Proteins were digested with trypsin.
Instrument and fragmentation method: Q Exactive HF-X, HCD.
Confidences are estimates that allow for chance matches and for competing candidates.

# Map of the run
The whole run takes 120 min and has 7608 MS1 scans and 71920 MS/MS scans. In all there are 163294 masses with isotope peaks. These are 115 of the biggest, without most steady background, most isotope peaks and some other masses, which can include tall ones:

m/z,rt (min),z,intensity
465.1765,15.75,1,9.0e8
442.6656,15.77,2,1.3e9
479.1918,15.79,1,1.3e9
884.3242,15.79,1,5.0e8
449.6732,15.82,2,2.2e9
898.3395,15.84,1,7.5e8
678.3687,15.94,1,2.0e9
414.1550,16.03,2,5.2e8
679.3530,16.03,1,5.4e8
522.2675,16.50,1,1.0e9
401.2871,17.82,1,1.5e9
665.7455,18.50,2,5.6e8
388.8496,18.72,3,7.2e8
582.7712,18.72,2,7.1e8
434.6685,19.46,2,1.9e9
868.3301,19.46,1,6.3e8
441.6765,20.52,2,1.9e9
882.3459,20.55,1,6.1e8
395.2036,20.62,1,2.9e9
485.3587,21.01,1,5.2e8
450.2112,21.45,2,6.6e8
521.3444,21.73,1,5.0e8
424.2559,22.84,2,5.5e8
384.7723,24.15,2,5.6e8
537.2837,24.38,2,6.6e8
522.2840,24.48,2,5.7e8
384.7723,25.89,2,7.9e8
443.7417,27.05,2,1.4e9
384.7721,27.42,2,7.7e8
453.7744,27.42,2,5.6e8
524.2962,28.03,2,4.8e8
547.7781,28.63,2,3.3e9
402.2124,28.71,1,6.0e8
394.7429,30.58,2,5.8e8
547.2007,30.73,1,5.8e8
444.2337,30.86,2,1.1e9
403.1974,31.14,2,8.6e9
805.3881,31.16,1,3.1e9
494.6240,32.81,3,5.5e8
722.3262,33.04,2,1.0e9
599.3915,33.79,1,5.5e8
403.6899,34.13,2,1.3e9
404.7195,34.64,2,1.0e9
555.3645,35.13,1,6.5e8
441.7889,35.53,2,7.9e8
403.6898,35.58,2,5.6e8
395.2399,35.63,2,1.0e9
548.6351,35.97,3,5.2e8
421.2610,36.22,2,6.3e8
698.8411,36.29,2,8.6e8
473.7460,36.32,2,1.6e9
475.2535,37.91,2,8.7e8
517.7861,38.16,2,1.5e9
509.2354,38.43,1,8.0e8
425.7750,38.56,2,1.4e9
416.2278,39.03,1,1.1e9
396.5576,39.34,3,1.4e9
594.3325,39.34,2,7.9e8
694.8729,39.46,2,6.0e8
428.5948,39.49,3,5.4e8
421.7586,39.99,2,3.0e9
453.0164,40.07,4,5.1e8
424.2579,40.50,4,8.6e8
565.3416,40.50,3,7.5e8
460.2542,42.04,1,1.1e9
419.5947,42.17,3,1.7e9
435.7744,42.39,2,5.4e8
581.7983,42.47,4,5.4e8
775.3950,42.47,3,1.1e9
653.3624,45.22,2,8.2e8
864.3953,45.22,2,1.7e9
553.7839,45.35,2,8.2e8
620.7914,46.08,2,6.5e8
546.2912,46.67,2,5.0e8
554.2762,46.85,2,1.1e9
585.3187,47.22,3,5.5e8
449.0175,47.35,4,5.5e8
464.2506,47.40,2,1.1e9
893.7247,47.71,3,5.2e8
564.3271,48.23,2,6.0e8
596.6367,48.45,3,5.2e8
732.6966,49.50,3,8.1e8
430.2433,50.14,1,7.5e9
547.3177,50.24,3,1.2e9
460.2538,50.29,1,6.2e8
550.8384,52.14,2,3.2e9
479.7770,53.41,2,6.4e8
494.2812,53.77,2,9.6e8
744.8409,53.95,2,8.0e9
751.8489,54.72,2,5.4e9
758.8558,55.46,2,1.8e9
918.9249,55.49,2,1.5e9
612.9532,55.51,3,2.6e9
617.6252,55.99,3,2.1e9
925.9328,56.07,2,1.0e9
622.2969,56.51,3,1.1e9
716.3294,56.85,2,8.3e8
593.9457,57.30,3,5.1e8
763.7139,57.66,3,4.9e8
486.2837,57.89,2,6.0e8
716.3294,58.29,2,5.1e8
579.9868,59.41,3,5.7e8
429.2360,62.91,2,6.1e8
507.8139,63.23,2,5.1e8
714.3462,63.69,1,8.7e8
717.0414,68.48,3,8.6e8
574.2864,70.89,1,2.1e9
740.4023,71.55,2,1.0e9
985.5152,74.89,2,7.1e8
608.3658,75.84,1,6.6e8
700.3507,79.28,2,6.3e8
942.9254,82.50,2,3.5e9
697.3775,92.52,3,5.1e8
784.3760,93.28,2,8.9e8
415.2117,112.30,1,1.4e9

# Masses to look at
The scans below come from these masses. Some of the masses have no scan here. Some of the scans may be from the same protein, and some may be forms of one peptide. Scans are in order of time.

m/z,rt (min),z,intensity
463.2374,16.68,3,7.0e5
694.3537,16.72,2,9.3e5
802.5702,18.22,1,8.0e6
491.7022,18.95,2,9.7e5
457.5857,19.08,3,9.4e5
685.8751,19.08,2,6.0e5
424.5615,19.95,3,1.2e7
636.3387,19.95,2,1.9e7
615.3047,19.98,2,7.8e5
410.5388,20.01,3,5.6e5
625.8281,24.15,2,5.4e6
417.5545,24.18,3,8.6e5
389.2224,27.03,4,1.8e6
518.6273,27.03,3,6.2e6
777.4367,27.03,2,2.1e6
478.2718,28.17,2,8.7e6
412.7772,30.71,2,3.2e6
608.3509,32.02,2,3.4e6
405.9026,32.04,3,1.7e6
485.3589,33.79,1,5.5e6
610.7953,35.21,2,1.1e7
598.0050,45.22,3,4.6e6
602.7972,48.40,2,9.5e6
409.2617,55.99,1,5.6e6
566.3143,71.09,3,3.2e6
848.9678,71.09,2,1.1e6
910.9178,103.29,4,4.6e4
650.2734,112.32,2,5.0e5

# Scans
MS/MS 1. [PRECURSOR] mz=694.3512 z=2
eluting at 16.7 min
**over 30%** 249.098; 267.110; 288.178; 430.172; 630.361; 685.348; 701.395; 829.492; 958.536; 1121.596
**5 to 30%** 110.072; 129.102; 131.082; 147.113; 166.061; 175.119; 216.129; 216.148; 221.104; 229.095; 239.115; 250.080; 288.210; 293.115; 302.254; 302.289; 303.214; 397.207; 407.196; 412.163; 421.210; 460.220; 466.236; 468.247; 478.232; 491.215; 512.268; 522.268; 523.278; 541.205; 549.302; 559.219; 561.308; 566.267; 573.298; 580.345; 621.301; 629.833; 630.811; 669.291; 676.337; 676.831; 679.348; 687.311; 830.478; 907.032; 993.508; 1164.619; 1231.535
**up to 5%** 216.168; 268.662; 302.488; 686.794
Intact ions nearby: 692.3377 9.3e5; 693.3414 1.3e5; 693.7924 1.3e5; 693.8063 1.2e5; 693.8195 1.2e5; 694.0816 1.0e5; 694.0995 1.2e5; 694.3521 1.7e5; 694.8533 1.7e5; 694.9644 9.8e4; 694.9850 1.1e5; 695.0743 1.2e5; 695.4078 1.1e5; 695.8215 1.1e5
Identified fragments: 110.07 -> immonium H | 129.10 -> y1-H2O+ | 147.11 -> y1+ | 239.12 -> a2+ | 249.10 -> b2-H2O+ | 267.11 -> b2+ | 293.12 -> internal YE | 303.21 -> y2+ | 412.16 -> b3-H2O+ | 421.21 -> internal YEK | 430.17 -> b3+ | 541.21 -> b4-H2O+ | 559.22 -> b4+ | 561.31 -> y9++ | 621.30 -> b10++ | 629.83 -> y10++ | 685.35 -> parent-H2O++ | 687.31 -> b5+ | 701.40 -> y6+ | 829.49 -> y7+ | 958.54 -> y8+ | 1121.60 -> y9+
Candidate: EHYEKPTAERK (high, 99%)

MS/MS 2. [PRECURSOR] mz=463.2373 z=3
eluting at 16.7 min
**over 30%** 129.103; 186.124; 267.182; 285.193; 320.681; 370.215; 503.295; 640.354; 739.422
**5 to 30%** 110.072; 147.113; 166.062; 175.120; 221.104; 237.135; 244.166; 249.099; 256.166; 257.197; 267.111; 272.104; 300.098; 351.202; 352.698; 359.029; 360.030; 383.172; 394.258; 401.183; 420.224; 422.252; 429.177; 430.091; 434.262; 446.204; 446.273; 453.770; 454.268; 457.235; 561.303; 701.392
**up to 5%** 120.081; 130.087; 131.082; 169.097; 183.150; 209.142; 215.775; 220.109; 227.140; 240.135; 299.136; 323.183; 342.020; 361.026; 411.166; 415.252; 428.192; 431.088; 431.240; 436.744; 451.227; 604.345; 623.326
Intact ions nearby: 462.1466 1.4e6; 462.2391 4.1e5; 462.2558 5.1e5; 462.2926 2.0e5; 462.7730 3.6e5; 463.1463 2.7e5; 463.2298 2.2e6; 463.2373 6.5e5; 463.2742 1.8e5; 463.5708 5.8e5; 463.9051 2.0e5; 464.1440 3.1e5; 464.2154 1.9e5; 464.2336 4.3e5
Same neutral mass as scan 1, in a different charge state and at about the same time. Recurring here: scan 1's b2+, y1+, y6+ and y9++.
Identified fragments: 110.07 -> immonium H | 129.10 -> y1-H2O+ | 130.09 -> y1-NH3+ | 147.11 -> y1+ | 249.10 -> b2-H2O+ | 267.11 -> b2+ | 351.20 -> y6++ | 415.25 -> y7++ | 420.22 -> y10+++ | 457.24 -> parent-H2O+++ | 503.30 -> y4+ | 561.30 -> y9++ | 604.35 -> y5+ | 701.39 -> y6+
Candidate: EHYEKPTAERK (high, 99%)
Probable second peptide in the scan: GKVHGSLAR, charge 2, m/z 462.77; its peaks: 175.12 -> y1+ | 186.12 -> b2+ | 285.19 -> b3+ | 422.25 -> b4+ | 446.27 -> y4+ | 640.35 -> y6+ | 739.42 -> y7+

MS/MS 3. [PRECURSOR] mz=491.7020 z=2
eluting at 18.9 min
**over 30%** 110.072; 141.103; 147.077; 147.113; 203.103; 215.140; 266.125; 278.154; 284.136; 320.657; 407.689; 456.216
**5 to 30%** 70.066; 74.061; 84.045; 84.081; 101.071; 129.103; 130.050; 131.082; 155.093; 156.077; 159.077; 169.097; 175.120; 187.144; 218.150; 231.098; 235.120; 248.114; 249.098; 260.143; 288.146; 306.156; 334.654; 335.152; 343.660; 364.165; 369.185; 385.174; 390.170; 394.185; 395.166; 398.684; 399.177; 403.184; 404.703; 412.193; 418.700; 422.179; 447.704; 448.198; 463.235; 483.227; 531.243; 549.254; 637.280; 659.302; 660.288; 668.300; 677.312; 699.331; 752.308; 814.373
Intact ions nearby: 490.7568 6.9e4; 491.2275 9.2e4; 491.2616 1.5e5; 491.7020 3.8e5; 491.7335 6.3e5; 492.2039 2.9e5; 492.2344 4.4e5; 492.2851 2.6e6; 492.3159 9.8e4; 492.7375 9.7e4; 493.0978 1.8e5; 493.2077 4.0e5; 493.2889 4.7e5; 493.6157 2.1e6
Identified fragments: none made
Candidate: unknown

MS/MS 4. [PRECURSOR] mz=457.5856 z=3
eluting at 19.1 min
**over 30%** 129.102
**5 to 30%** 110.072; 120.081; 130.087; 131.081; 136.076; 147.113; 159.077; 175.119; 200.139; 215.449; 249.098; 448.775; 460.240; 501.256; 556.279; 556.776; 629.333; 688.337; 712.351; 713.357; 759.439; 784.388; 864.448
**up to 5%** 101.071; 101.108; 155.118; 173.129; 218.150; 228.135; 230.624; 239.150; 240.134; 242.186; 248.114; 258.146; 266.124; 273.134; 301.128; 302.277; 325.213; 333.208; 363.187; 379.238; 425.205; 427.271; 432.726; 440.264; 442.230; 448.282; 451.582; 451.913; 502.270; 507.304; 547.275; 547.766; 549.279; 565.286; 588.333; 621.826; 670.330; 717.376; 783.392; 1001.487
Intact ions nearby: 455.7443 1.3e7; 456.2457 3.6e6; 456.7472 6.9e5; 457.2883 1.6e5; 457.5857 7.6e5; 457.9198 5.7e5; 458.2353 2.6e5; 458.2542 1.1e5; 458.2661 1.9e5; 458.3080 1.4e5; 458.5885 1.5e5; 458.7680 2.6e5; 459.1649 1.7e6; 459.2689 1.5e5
Identified fragments: 101.07 -> immonium Q | 101.11 -> immonium K | 110.07 -> immonium H | 120.08 -> immonium F | 129.10 -> y1-H2O+ | 130.09 -> y1-NH3+ | 147.11 -> y1+ | 230.62 -> y4++ | 242.19 -> b2+ | 258.15 -> y2-H2O+ | 363.19 -> y3+ | 432.73 -> y7++ | 442.23 -> y4-H2O+ | 451.58 -> parent-H2O+++ | 451.91 -> parent-NH3+++ | 460.24 -> y4+ | 501.26 -> y8++ | 507.30 -> b4+ | 556.28 -> y9-H2O++ | 556.78 -> y9-NH3++ | 565.29 -> y9++ | 588.33 -> y5+ | 629.33 -> y10++ | 717.38 -> y6+ | 864.45 -> y7+
Candidate: LKQHFEKPSEK (high, 99%)

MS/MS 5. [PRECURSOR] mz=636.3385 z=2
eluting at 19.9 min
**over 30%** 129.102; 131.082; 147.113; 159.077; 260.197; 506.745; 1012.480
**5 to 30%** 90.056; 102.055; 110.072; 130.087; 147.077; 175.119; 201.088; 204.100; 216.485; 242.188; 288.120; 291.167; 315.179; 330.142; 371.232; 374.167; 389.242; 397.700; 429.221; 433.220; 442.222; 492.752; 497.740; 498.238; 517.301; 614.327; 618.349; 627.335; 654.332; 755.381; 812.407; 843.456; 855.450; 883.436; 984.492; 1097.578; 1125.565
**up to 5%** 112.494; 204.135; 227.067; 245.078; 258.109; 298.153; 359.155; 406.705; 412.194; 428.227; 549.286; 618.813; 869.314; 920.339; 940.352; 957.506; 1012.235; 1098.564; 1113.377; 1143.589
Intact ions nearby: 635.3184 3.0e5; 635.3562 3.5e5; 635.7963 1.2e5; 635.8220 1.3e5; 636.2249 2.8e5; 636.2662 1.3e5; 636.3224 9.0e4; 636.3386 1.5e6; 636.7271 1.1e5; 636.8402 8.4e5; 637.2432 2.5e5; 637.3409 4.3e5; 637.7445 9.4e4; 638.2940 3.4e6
Identified fragments: 102.06 -> immonium E | 129.10 -> y1-H2O+ | 130.09 -> y1-NH3+ | 131.08 -> a2+ | 147.11 -> y1+ | 159.08 -> b2+ | 201.09 -> internal AE | 242.19 -> y2-H2O+ | 258.11 -> internal GAE | 260.20 -> y2+ | 298.15 -> b3-NH3+ | 315.18 -> b3+ | 359.16 -> internal TGAE | 371.23 -> y3-H2O+ | 389.24 -> y3+ | 397.70 -> b8-H2O++ | 406.71 -> b8++ | 412.19 -> b4-NH3+ | 429.22 -> b4+ | 433.22 -> b9-H2O++ | 442.22 -> b9++ | 497.74 -> b10-H2O++ | 498.24 -> b10-NH3++ | 506.75 -> b10++ | 517.30 -> y5+ | 618.35 -> y6+ | 627.34 -> parent-H2O++ | 654.33 -> b6+ | 755.38 -> b7+ | 812.41 -> b8+ | 843.46 -> y8+ | 855.45 -> a9+ | 883.44 -> b9+ | 957.51 -> y9+ | 984.49 -> a10+ | 1012.48 -> b10+ | 1097.58 -> a11+ | 1125.57 -> b11+
Candidate: TGRNPQTGAEIK (high, 99%)

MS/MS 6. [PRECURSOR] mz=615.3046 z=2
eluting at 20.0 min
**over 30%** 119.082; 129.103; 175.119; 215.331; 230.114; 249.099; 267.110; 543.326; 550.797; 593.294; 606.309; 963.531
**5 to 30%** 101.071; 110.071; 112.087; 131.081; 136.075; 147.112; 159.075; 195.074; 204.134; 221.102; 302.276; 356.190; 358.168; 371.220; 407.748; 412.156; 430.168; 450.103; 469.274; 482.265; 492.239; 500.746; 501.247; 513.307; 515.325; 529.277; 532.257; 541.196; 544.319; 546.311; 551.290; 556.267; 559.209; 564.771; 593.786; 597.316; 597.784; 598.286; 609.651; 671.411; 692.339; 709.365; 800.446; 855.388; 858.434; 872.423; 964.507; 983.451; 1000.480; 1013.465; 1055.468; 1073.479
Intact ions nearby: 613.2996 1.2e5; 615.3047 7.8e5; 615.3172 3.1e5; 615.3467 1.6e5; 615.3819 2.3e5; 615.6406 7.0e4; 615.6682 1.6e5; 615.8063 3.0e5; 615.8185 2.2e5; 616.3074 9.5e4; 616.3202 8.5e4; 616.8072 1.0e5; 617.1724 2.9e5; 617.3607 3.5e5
Identified fragments: 101.07 -> immonium Q | 112.09 -> immonium R-NH3 | 136.08 -> immonium Y | 175.12 -> y1+ | 230.11 -> b2+ | 358.17 -> b3+ | 371.22 -> y3-NH3+ | 492.24 -> y8-NH3++ | 500.75 -> y8++ | 501.25 -> y8++ 13C | 529.28 -> y5-NH3+ | 546.31 -> y5+ | 556.27 -> y9-NH3++ | 564.77 -> y9++ | 606.31 -> parent-H2O++ | 692.34 -> y6-NH3+ | 709.37 -> y6+ | 855.39 -> y7-NH3+ | 872.42 -> y7+ | 983.45 -> y8-NH3+ | 1000.48 -> y8+ | 1055.47 -> b9+
Candidate: TQQYYGTGRR (high, 99%)

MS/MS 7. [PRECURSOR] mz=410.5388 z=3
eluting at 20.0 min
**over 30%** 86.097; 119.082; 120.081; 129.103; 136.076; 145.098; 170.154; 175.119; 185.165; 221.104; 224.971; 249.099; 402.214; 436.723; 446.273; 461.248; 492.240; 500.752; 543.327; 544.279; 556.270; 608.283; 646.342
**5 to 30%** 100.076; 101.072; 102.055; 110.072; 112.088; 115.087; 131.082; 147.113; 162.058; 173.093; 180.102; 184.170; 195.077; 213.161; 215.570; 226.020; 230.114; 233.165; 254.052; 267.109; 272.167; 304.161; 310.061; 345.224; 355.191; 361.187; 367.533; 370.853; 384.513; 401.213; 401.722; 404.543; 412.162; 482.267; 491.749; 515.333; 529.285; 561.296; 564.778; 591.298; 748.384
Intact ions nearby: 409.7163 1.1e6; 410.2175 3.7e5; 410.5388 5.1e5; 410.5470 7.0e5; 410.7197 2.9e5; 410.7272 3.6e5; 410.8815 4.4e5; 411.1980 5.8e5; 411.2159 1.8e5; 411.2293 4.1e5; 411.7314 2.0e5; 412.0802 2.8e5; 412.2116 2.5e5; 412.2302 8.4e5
Same neutral mass as scan 6, at another charge and at about the same time. Shared peaks include scan 6's b2+, y1+, y8++ and y9++.
Identified fragments: 101.07 -> immonium Q | 112.09 -> immonium R-NH3 | 136.08 -> immonium Y | 175.12 -> y1+ | 230.11 -> b2+ | 355.19 -> y6++ | 436.72 -> y7++ | 491.75 -> y8-H2O++ | 492.24 -> y8-NH3++ | 500.75 -> y8++ | 529.29 -> y5-NH3+ | 556.27 -> y9-NH3++ | 564.78 -> y9++
Candidate: TQQYYGTGRR (high, 99%)

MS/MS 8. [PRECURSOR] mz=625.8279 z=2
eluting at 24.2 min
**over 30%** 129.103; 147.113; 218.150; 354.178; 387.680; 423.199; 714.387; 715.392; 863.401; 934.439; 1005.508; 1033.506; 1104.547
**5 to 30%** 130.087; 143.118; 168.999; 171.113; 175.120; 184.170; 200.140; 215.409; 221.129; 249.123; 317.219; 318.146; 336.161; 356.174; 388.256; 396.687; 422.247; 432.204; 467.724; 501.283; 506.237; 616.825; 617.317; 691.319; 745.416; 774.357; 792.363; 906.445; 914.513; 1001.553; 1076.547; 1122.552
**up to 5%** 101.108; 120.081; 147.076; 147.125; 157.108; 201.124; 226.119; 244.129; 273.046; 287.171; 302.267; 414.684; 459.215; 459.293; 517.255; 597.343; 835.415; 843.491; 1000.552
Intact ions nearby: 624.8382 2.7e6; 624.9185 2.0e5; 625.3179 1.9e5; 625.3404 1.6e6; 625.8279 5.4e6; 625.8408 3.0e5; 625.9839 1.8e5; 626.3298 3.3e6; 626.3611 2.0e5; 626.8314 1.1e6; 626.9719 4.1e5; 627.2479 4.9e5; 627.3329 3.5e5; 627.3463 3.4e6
Identified fragments: 101.11 -> immonium K | 129.10 -> y1-H2O+ | 130.09 -> y1-NH3+ | 143.12 -> internal AV-CO | 147.11 -> y1+ | 171.11 -> internal AV | 200.14 -> y2-H2O+ | 201.12 -> y2-NH3+ | 218.15 -> y2+ | 226.12 -> internal ATA-H2O | 244.13 -> internal ATA | 317.22 -> y3+ | 387.68 -> b7-H2O++ | 388.26 -> y4+ | 396.69 -> b7++ | 423.20 -> b8-H2O++ | 432.20 -> b8++ | 459.29 -> y5+ | 467.72 -> b9++ | 506.24 -> b4+ | 517.26 -> b10++ | 616.83 -> parent-H2O++ | 617.32 -> parent-NH3++ | 691.32 -> b6+ | 745.42 -> y8+ | 774.36 -> b7-H2O+ | 792.36 -> b7+ | 863.40 -> b8+ | 906.45 -> a9+ | 934.44 -> b9+ | 1005.51 -> y10-H2O+ | 1033.51 -> b10+ | 1076.55 -> y11-H2O+ | 1104.55 -> b11+
Candidate: RAYDNATAAVAK (high, 99%)

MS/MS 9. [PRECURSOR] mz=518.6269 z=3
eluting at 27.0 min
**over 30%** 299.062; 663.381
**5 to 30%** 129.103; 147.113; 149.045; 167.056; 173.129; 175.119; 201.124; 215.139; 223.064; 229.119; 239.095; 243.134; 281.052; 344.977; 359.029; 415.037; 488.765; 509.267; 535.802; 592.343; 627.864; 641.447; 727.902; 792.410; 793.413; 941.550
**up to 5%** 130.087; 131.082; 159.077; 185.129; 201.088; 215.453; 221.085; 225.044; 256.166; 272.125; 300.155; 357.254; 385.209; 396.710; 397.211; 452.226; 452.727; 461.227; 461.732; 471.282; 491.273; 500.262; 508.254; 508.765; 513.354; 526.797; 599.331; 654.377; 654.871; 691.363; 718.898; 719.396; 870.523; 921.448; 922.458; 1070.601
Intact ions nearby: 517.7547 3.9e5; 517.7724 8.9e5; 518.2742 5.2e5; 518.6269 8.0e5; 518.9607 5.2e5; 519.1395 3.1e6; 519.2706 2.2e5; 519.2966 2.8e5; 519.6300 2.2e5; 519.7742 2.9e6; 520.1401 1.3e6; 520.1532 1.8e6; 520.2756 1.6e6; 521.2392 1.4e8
Identified fragments: 129.10 -> y1-H2O+ | 130.09 -> y1-NH3+ | 147.11 -> y1+ | 201.12 -> a2+ | 229.12 -> b2+ | 256.17 -> internal AAL | 272.13 -> internal EAA | 300.16 -> b3+ | 357.25 -> y3+ | 385.21 -> internal EAAL | 471.28 -> y8++ | 513.35 -> y4+ | 526.80 -> y9-H2O++ | 535.80 -> y9++ | 592.34 -> y10++ | 627.86 -> y11++ | 641.45 -> y5+ | 654.38 -> y12-H2O++ | 654.87 -> y12-NH3++ | 663.38 -> y12++ | 718.90 -> y13-H2O++ | 719.40 -> y13-NH3++ | 727.90 -> y13++ | 870.52 -> y7+ | 941.55 -> y8+ | 1070.60 -> y9+
Candidate: VEAALEANDKRPIK (high, 99%)

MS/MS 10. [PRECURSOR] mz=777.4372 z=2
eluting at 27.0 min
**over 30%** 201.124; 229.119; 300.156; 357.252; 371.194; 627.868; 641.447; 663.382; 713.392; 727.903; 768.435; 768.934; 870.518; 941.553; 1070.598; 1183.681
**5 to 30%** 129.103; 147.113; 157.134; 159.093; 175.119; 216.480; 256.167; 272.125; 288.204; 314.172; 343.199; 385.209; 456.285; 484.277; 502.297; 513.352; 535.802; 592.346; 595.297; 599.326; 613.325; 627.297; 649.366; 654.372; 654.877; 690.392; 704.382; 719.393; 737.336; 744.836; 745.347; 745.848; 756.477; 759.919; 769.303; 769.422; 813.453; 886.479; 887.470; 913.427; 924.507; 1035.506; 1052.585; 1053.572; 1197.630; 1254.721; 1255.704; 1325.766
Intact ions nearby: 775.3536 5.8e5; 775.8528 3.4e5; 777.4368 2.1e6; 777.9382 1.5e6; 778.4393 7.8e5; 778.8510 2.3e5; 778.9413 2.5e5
The same neutral mass as scan 9, at another charge and at about the same time. Recurring here: scan 9's y7+, y8+, y9+, y9++, y10++, y11++, y12++ and y13++.
Identified fragments: 129.10 -> y1-H2O+ | 147.11 -> y1+ | 201.12 -> a2+ | 229.12 -> b2+ | 256.17 -> internal AAL | 272.13 -> internal EAA | 300.16 -> b3+ | 314.17 -> internal ALE | 343.20 -> a4+ | 357.25 -> y3+ | 371.19 -> b4+ | 385.21 -> internal EAAL | 456.29 -> a5+ | 484.28 -> b5+ | 513.35 -> y4+ | 535.80 -> y9++ | 592.35 -> y10++ | 613.33 -> b6+ | 627.87 -> y11++ | 641.45 -> y5+ | 654.37 -> y12-H2O++ | 654.88 -> y12-NH3++ | 663.38 -> y12++ | 704.38 -> b13++ | 719.39 -> y13-NH3++ | 727.90 -> y13++ | 756.48 -> y6+ | 768.44 -> parent-H2O++ | 768.93 -> parent-NH3++ | 870.52 -> y7+ | 913.43 -> b9+ | 941.55 -> y8+ | 1052.59 -> y9-H2O+ | 1053.57 -> y9-NH3+ | 1070.60 -> y9+ | 1183.68 -> y10+ | 1197.63 -> b11+ | 1254.72 -> y11+ | 1325.77 -> y12+
Candidate: VEAALEANDKRPIK (high, 99%)

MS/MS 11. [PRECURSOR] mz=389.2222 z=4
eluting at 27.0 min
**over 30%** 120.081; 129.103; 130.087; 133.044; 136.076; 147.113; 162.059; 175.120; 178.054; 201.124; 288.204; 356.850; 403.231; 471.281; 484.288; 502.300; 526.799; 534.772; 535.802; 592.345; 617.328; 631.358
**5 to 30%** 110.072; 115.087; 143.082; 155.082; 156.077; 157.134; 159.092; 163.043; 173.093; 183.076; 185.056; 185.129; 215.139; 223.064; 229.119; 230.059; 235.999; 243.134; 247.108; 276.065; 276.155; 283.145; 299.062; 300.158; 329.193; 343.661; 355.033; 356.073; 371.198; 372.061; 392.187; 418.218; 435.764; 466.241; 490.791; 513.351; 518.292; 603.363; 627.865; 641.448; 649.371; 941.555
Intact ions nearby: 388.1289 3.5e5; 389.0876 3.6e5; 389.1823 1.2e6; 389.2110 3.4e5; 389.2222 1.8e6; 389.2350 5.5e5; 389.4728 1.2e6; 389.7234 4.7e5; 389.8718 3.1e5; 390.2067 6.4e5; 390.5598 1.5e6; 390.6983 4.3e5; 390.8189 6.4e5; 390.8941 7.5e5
Same neutral mass as scan 10, at another charge and at about the same time. Recurring here: scan 10's b3+, y1+, y4+, y5+, y8+, y9++, y10++ and y11++.
Identified fragments: 129.10 -> y1-H2O+ | 130.09 -> y1-NH3+ | 147.11 -> y1+ | 201.12 -> a2+ | 229.12 -> b2+ | 300.16 -> b3+ | 435.76 -> y7++ | 471.28 -> y8++ | 513.35 -> y4+ | 526.80 -> y9-H2O++ | 535.80 -> y9++ | 592.35 -> y10++ | 627.87 -> y11++ | 641.45 -> y5+ | 941.56 -> y8+
Candidate: VEAALEANDKRPIK (high, 99%)

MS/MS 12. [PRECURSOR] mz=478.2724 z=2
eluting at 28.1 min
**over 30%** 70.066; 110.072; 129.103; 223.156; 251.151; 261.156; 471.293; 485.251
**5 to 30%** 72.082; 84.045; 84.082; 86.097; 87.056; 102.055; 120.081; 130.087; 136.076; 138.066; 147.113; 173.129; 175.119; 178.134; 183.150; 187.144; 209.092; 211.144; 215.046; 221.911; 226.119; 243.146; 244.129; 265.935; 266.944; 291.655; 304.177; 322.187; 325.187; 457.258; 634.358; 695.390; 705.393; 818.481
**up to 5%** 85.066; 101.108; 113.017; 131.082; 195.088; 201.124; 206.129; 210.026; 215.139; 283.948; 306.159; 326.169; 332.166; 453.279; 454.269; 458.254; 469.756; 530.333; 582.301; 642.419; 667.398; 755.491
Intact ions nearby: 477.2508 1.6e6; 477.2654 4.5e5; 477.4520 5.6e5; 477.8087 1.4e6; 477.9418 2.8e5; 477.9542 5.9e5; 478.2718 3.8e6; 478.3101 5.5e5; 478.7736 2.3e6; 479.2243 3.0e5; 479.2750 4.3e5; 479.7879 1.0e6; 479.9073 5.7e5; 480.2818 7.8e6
Identified fragments: 70.07 -> immonium P | 84.08 -> immonium K-NH3 | 86.10 -> immonium L/I | 87.06 -> immonium N | 101.11 -> immonium K | 110.07 -> immonium H | 129.10 -> y1-H2O+ | 130.09 -> y1-NH3+ | 136.08 -> immonium Y | 147.11 -> y1+ | 183.15 -> internal PI-CO | 211.14 -> internal PI | 223.16 -> a2+ | 243.15 -> y2-H2O+ | 244.13 -> y2-NH3+ | 251.15 -> b2+ | 261.16 -> y2+ | 291.66 -> b5++ | 304.18 -> b3-H2O+ | 322.19 -> b3+ | 325.19 -> internal PIN | 454.27 -> y4-NH3+ | 457.26 -> a4+ | 469.76 -> parent-NH3++ | 471.29 -> y4+ | 485.25 -> b4+ | 582.30 -> b5+ | 634.36 -> y5+ | 667.40 -> a6+ | 695.39 -> b6+ | 705.39 -> y6+ | 818.48 -> y7+
Candidate: HLAYPINK (high, 99%)

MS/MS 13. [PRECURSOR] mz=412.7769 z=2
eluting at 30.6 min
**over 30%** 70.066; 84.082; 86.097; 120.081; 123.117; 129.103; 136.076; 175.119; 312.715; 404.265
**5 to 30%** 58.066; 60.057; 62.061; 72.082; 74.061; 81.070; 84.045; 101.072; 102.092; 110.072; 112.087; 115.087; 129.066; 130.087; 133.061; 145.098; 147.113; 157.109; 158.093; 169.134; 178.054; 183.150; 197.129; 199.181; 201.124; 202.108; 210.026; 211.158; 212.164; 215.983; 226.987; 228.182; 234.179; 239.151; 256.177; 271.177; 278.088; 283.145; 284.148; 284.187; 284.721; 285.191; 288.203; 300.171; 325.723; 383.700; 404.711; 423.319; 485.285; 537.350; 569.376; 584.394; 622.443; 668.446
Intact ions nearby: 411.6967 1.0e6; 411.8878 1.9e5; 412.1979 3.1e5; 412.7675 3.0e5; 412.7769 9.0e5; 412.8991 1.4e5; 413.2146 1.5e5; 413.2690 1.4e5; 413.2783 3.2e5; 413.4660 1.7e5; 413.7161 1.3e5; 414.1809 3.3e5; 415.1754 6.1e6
Identified fragments: 70.07 -> immonium P | 72.08 -> immonium V | 86.10 -> immonium L/I | 112.09 -> immonium R-NH3 | 157.11 -> y1-H2O+ | 158.09 -> y1-NH3+ | 175.12 -> y1+ | 228.18 -> a2+ | 239.15 -> b2-NH3+ | 256.18 -> b2+ | 271.18 -> y2-NH3+ | 285.19 -> y5++ | 288.20 -> y2+ | 325.72 -> b6++ | 404.27 -> parent-NH3++ | 537.35 -> b5+ | 569.38 -> y5+ | 668.45 -> y6+
Candidate: RVPIALR (fairly high, 85%)

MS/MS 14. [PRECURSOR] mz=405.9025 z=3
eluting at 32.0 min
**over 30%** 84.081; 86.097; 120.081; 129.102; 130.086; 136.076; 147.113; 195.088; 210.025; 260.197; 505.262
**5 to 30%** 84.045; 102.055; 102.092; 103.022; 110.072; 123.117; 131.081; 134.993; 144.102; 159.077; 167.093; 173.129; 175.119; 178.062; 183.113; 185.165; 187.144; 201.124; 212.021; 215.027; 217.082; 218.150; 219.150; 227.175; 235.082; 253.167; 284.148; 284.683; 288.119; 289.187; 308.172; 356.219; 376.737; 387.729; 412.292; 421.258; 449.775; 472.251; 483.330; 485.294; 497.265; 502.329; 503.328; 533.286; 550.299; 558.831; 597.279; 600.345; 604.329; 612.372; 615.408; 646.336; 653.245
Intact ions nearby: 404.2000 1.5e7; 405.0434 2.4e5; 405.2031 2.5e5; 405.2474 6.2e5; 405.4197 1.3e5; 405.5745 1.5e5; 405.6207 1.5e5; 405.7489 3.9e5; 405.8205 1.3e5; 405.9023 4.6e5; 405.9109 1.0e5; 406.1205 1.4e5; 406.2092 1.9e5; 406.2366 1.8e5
Identified fragments: 84.05 -> immonium E-H2O | 84.08 -> immonium K-NH3 | 86.10 -> immonium L/I | 102.06 -> immonium E | 129.10 -> y1-H2O+ | 130.09 -> y1-NH3+ | 147.11 -> y1+ | 183.11 -> b2-NH3+ | 201.12 -> y2-NH3+ | 218.15 -> y2+ | 288.12 -> internal SEA | 289.19 -> y3+ | 412.29 -> b4+ | 483.33 -> b5+ | 505.26 -> y5+ | 604.33 -> y6+ | 612.37 -> b6+
Candidate: KAIVAEVSEAAK (high, 99%)

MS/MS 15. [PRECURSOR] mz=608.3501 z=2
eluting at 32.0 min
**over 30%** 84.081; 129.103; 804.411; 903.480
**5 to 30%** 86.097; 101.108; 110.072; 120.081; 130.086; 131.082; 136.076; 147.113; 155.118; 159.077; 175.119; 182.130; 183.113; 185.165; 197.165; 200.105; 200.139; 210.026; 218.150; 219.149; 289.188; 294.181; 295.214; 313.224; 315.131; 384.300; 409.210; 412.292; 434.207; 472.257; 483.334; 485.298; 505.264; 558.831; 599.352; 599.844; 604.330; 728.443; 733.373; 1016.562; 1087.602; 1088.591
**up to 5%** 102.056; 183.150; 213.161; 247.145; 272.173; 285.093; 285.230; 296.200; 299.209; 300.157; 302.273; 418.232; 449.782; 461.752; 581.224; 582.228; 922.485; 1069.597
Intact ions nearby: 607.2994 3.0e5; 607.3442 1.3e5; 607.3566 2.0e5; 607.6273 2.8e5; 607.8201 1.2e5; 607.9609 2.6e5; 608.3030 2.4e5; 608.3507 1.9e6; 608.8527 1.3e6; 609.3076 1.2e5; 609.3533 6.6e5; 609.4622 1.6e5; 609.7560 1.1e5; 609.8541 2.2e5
Same neutral mass as scan 14, at another charge and at about the same time. Shared peaks include that scan's b4+, b5+, y1+, y2+, y3+, y5+ and y6+.
Identified fragments: 84.08 -> immonium K-NH3 | 86.10 -> immonium L/I | 101.11 -> a1+ | 102.06 -> immonium E | 129.10 -> y1-H2O+ | 130.09 -> y1-NH3+ | 147.11 -> y1+ | 182.13 -> b2-H2O+ | 183.11 -> b2-NH3+ | 185.17 -> internal IV-CO | 200.14 -> b2+ | 213.16 -> internal IV | 218.15 -> y2+ | 285.23 -> a3+ | 289.19 -> y3+ | 295.21 -> b3-H2O+ | 296.20 -> b3-NH3+ | 300.16 -> internal VAE | 313.22 -> b3+ | 384.30 -> a4+ | 412.29 -> b4+ | 418.23 -> y4+ | 483.33 -> b5+ | 505.26 -> y5+ | 599.35 -> parent-H2O++ | 599.84 -> parent-NH3++ | 604.33 -> y6+ | 733.37 -> y7+ | 804.41 -> y8+ | 903.48 -> y9+ | 1016.56 -> y10+ | 1069.60 -> b11+ | 1087.60 -> y11+
Candidate: KAIVAEVSEAAK (high, 99%)

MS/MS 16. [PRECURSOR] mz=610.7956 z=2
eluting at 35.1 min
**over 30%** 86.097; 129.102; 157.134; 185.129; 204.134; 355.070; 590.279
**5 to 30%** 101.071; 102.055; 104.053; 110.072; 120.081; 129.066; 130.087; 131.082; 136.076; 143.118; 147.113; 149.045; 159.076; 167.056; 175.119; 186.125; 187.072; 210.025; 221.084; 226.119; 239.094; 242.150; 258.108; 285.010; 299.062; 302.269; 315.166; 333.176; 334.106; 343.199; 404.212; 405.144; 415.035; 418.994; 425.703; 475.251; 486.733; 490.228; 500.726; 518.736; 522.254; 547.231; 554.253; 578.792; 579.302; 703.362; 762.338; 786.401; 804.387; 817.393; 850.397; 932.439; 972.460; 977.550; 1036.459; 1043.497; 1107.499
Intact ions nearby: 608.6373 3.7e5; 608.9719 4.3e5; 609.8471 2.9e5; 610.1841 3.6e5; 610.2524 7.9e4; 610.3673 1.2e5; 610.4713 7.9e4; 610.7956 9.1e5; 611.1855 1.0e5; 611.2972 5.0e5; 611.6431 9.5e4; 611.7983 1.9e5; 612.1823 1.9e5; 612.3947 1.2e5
Identified fragments: 86.10 -> immonium L/I | 101.07 -> internal AG-CO | 102.06 -> immonium E | 104.05 -> immonium M | 129.07 -> internal AG | 129.10 -> y1-H2O+ | 130.09 -> y1-NH3+ | 147.11 -> y1+ | 157.13 -> a2+ | 159.08 -> internal GE-CO | 185.13 -> b2+ | 186.13 -> y2-H2O+ | 187.07 -> internal GE | 204.13 -> y2+ | 242.15 -> b3+ | 258.11 -> internal AGE | 315.17 -> y3-H2O+ | 333.18 -> y3+ | 334.11 -> internal GEM[+15.9949] | 404.21 -> y4+ | 405.14 -> internal AGEM[+15.9949] | 425.70 -> y8++ | 475.25 -> y5+ | 486.73 -> y10-CH4SO++ | 490.23 -> y9++ | 518.74 -> y10++ | 522.25 -> y11-CH4SO++ | 554.25 -> y11++ | 578.79 -> parent-CH4SO++ | 590.28 -> y6+ | 703.36 -> y7+ | 786.40 -> y8-CH4SO+ | 850.40 -> y8+ | 972.46 -> y10-CH4SO+ | 1036.46 -> y10+ | 1043.50 -> y11-CH4SO+ | 1107.50 -> y11+
Candidate: LAGEM[+15.9949]LDAAEGK (high, 99%)

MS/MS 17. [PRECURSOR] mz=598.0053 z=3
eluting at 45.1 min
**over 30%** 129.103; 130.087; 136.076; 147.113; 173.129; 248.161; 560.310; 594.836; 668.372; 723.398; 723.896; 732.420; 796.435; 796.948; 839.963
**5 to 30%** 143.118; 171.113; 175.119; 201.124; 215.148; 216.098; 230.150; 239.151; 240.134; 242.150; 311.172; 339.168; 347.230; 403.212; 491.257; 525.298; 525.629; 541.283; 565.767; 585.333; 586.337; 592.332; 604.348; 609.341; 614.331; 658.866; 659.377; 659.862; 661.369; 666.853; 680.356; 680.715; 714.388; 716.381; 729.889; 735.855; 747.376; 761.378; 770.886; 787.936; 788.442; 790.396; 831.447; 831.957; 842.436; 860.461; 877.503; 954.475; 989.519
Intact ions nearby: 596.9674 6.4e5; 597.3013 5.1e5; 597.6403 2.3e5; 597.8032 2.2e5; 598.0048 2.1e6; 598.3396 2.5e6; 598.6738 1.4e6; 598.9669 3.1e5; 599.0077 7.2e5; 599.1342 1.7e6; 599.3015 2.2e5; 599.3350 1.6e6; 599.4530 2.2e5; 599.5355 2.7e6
Identified fragments: 129.10 -> y1-H2O+ | 130.09 -> y1-NH3+ | 147.11 -> y1+ | 347.23 -> y3+ | 585.33 -> b5-H2O+ | 586.34 -> y10-H2O++ | 592.33 -> parent-NH3+++ | 659.86 -> y11++ | 714.39 -> b12-H2O++ | 723.40 -> b12++ | 723.90 -> y12++
Candidate: VFVKEIEEPGR[+14.0157]FSLK (very low, 25%); or LPDHDVVLRADISTIK (very low, 20%)
More than one peptide fits the precursor and some of the fragments.

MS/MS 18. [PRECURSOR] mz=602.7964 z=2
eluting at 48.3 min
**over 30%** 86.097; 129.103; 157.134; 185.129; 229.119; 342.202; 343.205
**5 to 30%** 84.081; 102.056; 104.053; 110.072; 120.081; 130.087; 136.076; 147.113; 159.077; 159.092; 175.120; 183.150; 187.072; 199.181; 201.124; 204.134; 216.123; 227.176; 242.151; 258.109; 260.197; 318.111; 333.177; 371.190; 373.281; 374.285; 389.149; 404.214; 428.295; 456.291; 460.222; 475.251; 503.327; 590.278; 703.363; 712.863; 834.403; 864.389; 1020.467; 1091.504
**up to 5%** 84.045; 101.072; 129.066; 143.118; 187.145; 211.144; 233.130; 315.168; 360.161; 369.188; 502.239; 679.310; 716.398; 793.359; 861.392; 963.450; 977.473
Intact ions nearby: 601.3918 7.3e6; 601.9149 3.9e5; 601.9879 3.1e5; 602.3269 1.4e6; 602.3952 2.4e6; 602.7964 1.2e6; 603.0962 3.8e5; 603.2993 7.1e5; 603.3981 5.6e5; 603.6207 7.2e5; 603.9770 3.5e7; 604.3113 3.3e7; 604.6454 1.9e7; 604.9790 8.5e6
Compared with scan 16, this peptide measures about 16.00 Da lighter. Shared peaks include that scan's b3+, y1+, y2+, y3+, y4+, y5+, y6+ and y7+. Shifted by that mass: that scan's y8+ to 834.40, y10+ to 1020.47, y11+ to 1091.50.
Identified fragments: 84.05 -> immonium E-H2O | 84.08 -> immonium K-NH3 | 86.10 -> immonium L/I | 101.07 -> internal AG-CO | 102.06 -> immonium E | 104.05 -> immonium M | 129.07 -> internal AG | 129.10 -> y1-H2O+ | 130.09 -> y1-NH3+ | 147.11 -> y1+ | 157.13 -> a2+ | 159.08 -> internal GE-CO | 185.13 -> b2+ | 187.07 -> internal GE | 201.12 -> internal LD-CO | 204.13 -> y2+ | 229.12 -> internal LD | 242.15 -> b3+ | 258.11 -> internal AGE | 315.17 -> y3-H2O+ | 318.11 -> internal GEM | 333.18 -> y3+ | 360.16 -> internal MLD | 371.19 -> b4+ | 389.15 -> internal AGEM | 404.21 -> y4+ | 475.25 -> y5+ | 502.24 -> b5+ | 590.28 -> y6+ | 703.36 -> y7+ | 834.40 -> y8+ | 963.45 -> y9+ | 1020.47 -> y10+ | 1091.50 -> y11+
Candidate: LAGEMLDAAEGK (high, 99%)

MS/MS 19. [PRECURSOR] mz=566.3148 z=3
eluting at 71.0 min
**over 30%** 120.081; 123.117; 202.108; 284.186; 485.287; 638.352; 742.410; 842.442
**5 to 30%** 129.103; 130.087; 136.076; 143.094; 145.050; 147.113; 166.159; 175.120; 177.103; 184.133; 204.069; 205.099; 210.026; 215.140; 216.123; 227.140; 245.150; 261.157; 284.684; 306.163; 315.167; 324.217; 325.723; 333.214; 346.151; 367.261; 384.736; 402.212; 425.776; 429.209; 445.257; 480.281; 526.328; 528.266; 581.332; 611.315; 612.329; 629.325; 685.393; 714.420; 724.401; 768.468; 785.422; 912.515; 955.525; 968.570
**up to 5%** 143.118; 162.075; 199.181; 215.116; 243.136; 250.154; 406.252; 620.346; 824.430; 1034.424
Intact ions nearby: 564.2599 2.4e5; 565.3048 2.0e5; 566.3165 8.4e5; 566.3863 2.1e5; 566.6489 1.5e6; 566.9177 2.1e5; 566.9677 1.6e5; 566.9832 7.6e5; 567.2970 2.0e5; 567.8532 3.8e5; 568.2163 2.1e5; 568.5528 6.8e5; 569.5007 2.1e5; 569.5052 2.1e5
Identified fragments: 120.08 -> immonium F | 129.10 -> y1-H2O+ | 130.09 -> y1-NH3+ | 147.11 -> y1+ | 306.16 -> b6-H2O++ | 315.17 -> b6++ | 333.21 -> y3+ | 429.21 -> b4+ | 480.28 -> y4+ | 581.33 -> y5+ | 611.32 -> b6-H2O+ | 620.35 -> y6-H2O+ | 629.33 -> b6+ | 638.35 -> y6+ | 714.42 -> a7+ | 724.40 -> b7-H2O+ | 742.41 -> b7+ | 785.42 -> y7+ | 824.43 -> y8-H2O+ | 842.44 -> y8+ | 912.52 -> b9+ | 955.53 -> y9+
Candidate: KGDQVTLIGFGTFSVK (high, 99%)

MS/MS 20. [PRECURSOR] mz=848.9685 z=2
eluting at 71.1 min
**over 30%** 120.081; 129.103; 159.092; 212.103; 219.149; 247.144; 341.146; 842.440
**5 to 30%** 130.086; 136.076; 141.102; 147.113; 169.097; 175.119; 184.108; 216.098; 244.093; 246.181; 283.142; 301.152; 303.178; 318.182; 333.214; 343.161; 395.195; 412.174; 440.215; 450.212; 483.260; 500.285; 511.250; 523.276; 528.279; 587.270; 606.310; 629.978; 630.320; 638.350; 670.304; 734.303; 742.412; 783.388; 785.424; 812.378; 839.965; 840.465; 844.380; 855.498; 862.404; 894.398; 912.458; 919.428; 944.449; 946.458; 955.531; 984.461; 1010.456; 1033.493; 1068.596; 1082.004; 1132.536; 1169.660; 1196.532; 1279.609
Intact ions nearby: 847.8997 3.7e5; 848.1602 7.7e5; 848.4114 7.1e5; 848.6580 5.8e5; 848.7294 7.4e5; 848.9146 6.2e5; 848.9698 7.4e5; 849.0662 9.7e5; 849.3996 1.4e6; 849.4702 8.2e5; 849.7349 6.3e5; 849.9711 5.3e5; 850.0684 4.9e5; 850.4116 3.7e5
The same neutral mass as scan 19, at another charge and at about the same time. Recurring here: that scan's b7+, y1+, y3+, y6+, y7+, y8+ and y9+.
Identified fragments: 120.08 -> immonium F | 129.10 -> y1-H2O+ | 130.09 -> y1-NH3+ | 147.11 -> y1+ | 169.10 -> b2-NH3+ | 246.18 -> y2+ | 283.14 -> b3-H2O+ | 301.15 -> b3+ | 333.21 -> y3+ | 343.16 -> internal DQV | 500.29 -> a5+ | 511.25 -> b5-NH3+ | 528.28 -> b5+ | 638.35 -> y6+ | 742.41 -> b7+ | 785.42 -> y7+ | 839.97 -> parent-H2O++ | 840.47 -> parent-NH3++ | 842.44 -> y8+ | 855.50 -> b8+ | 955.53 -> y9+ | 1068.60 -> y10+ | 1169.66 -> y11+
Candidate: KGDQVTLIGFGTFSVK (high, 99%)
Probable second peptide in the scan: VFAPNEVTGASQFWYLM[+15.9949]HQM[+15.9949]R, charge 3, m/z 848.73; its peaks: 175.12 -> y1+ | 247.14 -> b2+ | 318.18 -> b3+ | 450.21 -> y3+ | 587.27 -> y4+ | 1010.46 -> y7+ | 1196.53 -> y8+

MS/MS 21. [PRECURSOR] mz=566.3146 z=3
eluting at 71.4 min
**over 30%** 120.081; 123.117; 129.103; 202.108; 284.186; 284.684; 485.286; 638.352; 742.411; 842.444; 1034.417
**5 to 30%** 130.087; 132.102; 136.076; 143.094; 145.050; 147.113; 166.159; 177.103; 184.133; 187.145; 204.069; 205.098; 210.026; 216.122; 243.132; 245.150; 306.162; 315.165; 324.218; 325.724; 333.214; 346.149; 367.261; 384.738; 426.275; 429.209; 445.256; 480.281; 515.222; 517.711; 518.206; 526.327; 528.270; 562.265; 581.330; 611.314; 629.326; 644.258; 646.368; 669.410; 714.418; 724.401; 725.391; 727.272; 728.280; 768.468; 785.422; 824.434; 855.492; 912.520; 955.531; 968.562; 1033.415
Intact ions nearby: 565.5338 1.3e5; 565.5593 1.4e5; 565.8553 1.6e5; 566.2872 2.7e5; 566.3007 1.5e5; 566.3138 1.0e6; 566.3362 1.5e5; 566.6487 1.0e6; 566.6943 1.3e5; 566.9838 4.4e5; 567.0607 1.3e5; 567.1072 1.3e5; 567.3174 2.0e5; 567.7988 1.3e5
Same neutral mass as scan 20, in a different charge state and at about the same time. Shared peaks include scan 20's b7+, b8+, y1+, y3+, y6+, y7+, y8+ and y9+.
Identified fragments: 120.08 -> immonium F | 129.10 -> y1-H2O+ | 130.09 -> y1-NH3+ | 147.11 -> y1+ | 177.10 -> internal GF-CO | 205.10 -> internal GF | 306.16 -> b6-H2O++ | 315.17 -> b6++ | 333.21 -> y3+ | 429.21 -> b4+ | 480.28 -> y4+ | 581.33 -> y5+ | 611.31 -> b6-H2O+ | 629.33 -> b6+ | 638.35 -> y6+ | 714.42 -> a7+ | 724.40 -> b7-H2O+ | 725.39 -> b7-NH3+ | 742.41 -> b7+ | 785.42 -> y7+ | 824.43 -> y8-H2O+ | 842.44 -> y8+ | 855.49 -> b8+ | 912.52 -> b9+ | 955.53 -> y9+
Candidate: KGDQVTLIGFGTFSVK (high, 99%)

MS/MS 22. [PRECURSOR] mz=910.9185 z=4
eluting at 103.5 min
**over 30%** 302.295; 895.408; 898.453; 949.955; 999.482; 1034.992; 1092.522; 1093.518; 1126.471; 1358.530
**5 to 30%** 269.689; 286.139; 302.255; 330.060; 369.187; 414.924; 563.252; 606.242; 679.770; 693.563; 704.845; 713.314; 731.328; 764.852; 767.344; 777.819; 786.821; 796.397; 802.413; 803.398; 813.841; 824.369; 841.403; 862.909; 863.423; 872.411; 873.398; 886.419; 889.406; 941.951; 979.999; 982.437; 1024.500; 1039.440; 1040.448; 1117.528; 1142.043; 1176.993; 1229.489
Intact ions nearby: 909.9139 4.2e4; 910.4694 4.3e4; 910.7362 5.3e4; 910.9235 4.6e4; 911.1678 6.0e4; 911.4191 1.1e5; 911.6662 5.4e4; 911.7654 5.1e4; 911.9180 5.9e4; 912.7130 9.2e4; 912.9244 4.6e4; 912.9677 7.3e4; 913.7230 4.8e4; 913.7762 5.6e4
Identified fragments: 286.14 -> internal VDA | 563.25 -> b5+ | 606.24 -> b13-H2O++ | 679.77 -> b14++ | 704.85 -> y14++ | 767.34 -> b7+ | 777.82 -> b16-H2O++ | 786.82 -> b16++ | 803.40 -> y16-H2O++ | 813.84 -> b17-NH3++ | 824.37 -> b8+ | 873.40 -> b27+++ | 895.41 -> b9+ | 898.45 -> y18++ | 949.96 -> y19++ | 982.44 -> b10+ | 999.48 -> y20++ | 1034.99 -> y21++ | 1039.44 -> b11+ | 1040.45 -> b11+ 13C | 1092.52 -> y22++ | 1126.47 -> b12+ | 1142.04 -> y23++ | 1229.49 -> b13+ | 1358.53 -> b14+
Candidate: AGYRDGFGASGSCEVDAVCATQSGTRAYDNATAAVAK (fairly high, 90%)

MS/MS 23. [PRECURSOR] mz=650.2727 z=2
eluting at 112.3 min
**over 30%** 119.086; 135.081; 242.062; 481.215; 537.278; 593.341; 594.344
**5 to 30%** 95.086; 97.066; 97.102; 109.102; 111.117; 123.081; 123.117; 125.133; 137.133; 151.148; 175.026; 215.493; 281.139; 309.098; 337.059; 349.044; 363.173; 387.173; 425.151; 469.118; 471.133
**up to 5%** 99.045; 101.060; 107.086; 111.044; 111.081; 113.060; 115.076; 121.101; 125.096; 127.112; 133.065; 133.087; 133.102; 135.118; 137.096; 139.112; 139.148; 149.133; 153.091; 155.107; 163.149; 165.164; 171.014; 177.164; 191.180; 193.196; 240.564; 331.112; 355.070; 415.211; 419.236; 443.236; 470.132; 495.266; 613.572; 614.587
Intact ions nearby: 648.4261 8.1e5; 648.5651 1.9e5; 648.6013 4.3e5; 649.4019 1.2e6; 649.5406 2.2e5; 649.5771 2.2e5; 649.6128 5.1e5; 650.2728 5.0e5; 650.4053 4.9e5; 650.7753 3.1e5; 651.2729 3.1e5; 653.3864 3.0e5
Identified fragments: none made
Candidate: unassigned

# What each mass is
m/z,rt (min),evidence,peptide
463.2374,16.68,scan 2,EHYEKPTAERK
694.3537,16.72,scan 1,EHYEKPTAERK
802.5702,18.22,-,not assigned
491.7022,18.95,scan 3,not assigned
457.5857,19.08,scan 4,LKQHFEKPSEK
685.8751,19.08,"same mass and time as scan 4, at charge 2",LKQHFEKPSEK
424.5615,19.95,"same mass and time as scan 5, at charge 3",TGRNPQTGAEIK
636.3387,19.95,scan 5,TGRNPQTGAEIK
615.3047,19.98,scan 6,TQQYYGTGRR
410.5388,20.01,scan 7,TQQYYGTGRR
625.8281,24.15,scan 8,RAYDNATAAVAK
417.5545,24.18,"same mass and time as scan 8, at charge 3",RAYDNATAAVAK
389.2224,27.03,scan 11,VEAALEANDKRPIK
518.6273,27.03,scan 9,VEAALEANDKRPIK
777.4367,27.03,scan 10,VEAALEANDKRPIK
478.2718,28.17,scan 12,HLAYPINK
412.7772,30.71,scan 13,RVPIALR
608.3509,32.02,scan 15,KAIVAEVSEAAK
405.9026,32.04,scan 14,KAIVAEVSEAAK
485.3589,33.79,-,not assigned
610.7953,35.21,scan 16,LAGEM[+15.9949]LDAAEGK
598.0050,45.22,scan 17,VFVKEIEEPGR[+14.0157]FSLK (only a guess)
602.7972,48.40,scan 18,LAGEMLDAAEGK
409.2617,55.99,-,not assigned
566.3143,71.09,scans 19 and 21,KGDQVTLIGFGTFSVK
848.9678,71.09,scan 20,KGDQVTLIGFGTFSVK
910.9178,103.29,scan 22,AGYRDGFGASGSCEVDAVCATQSGTRAYDNATAAVAK
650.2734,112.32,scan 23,not assigned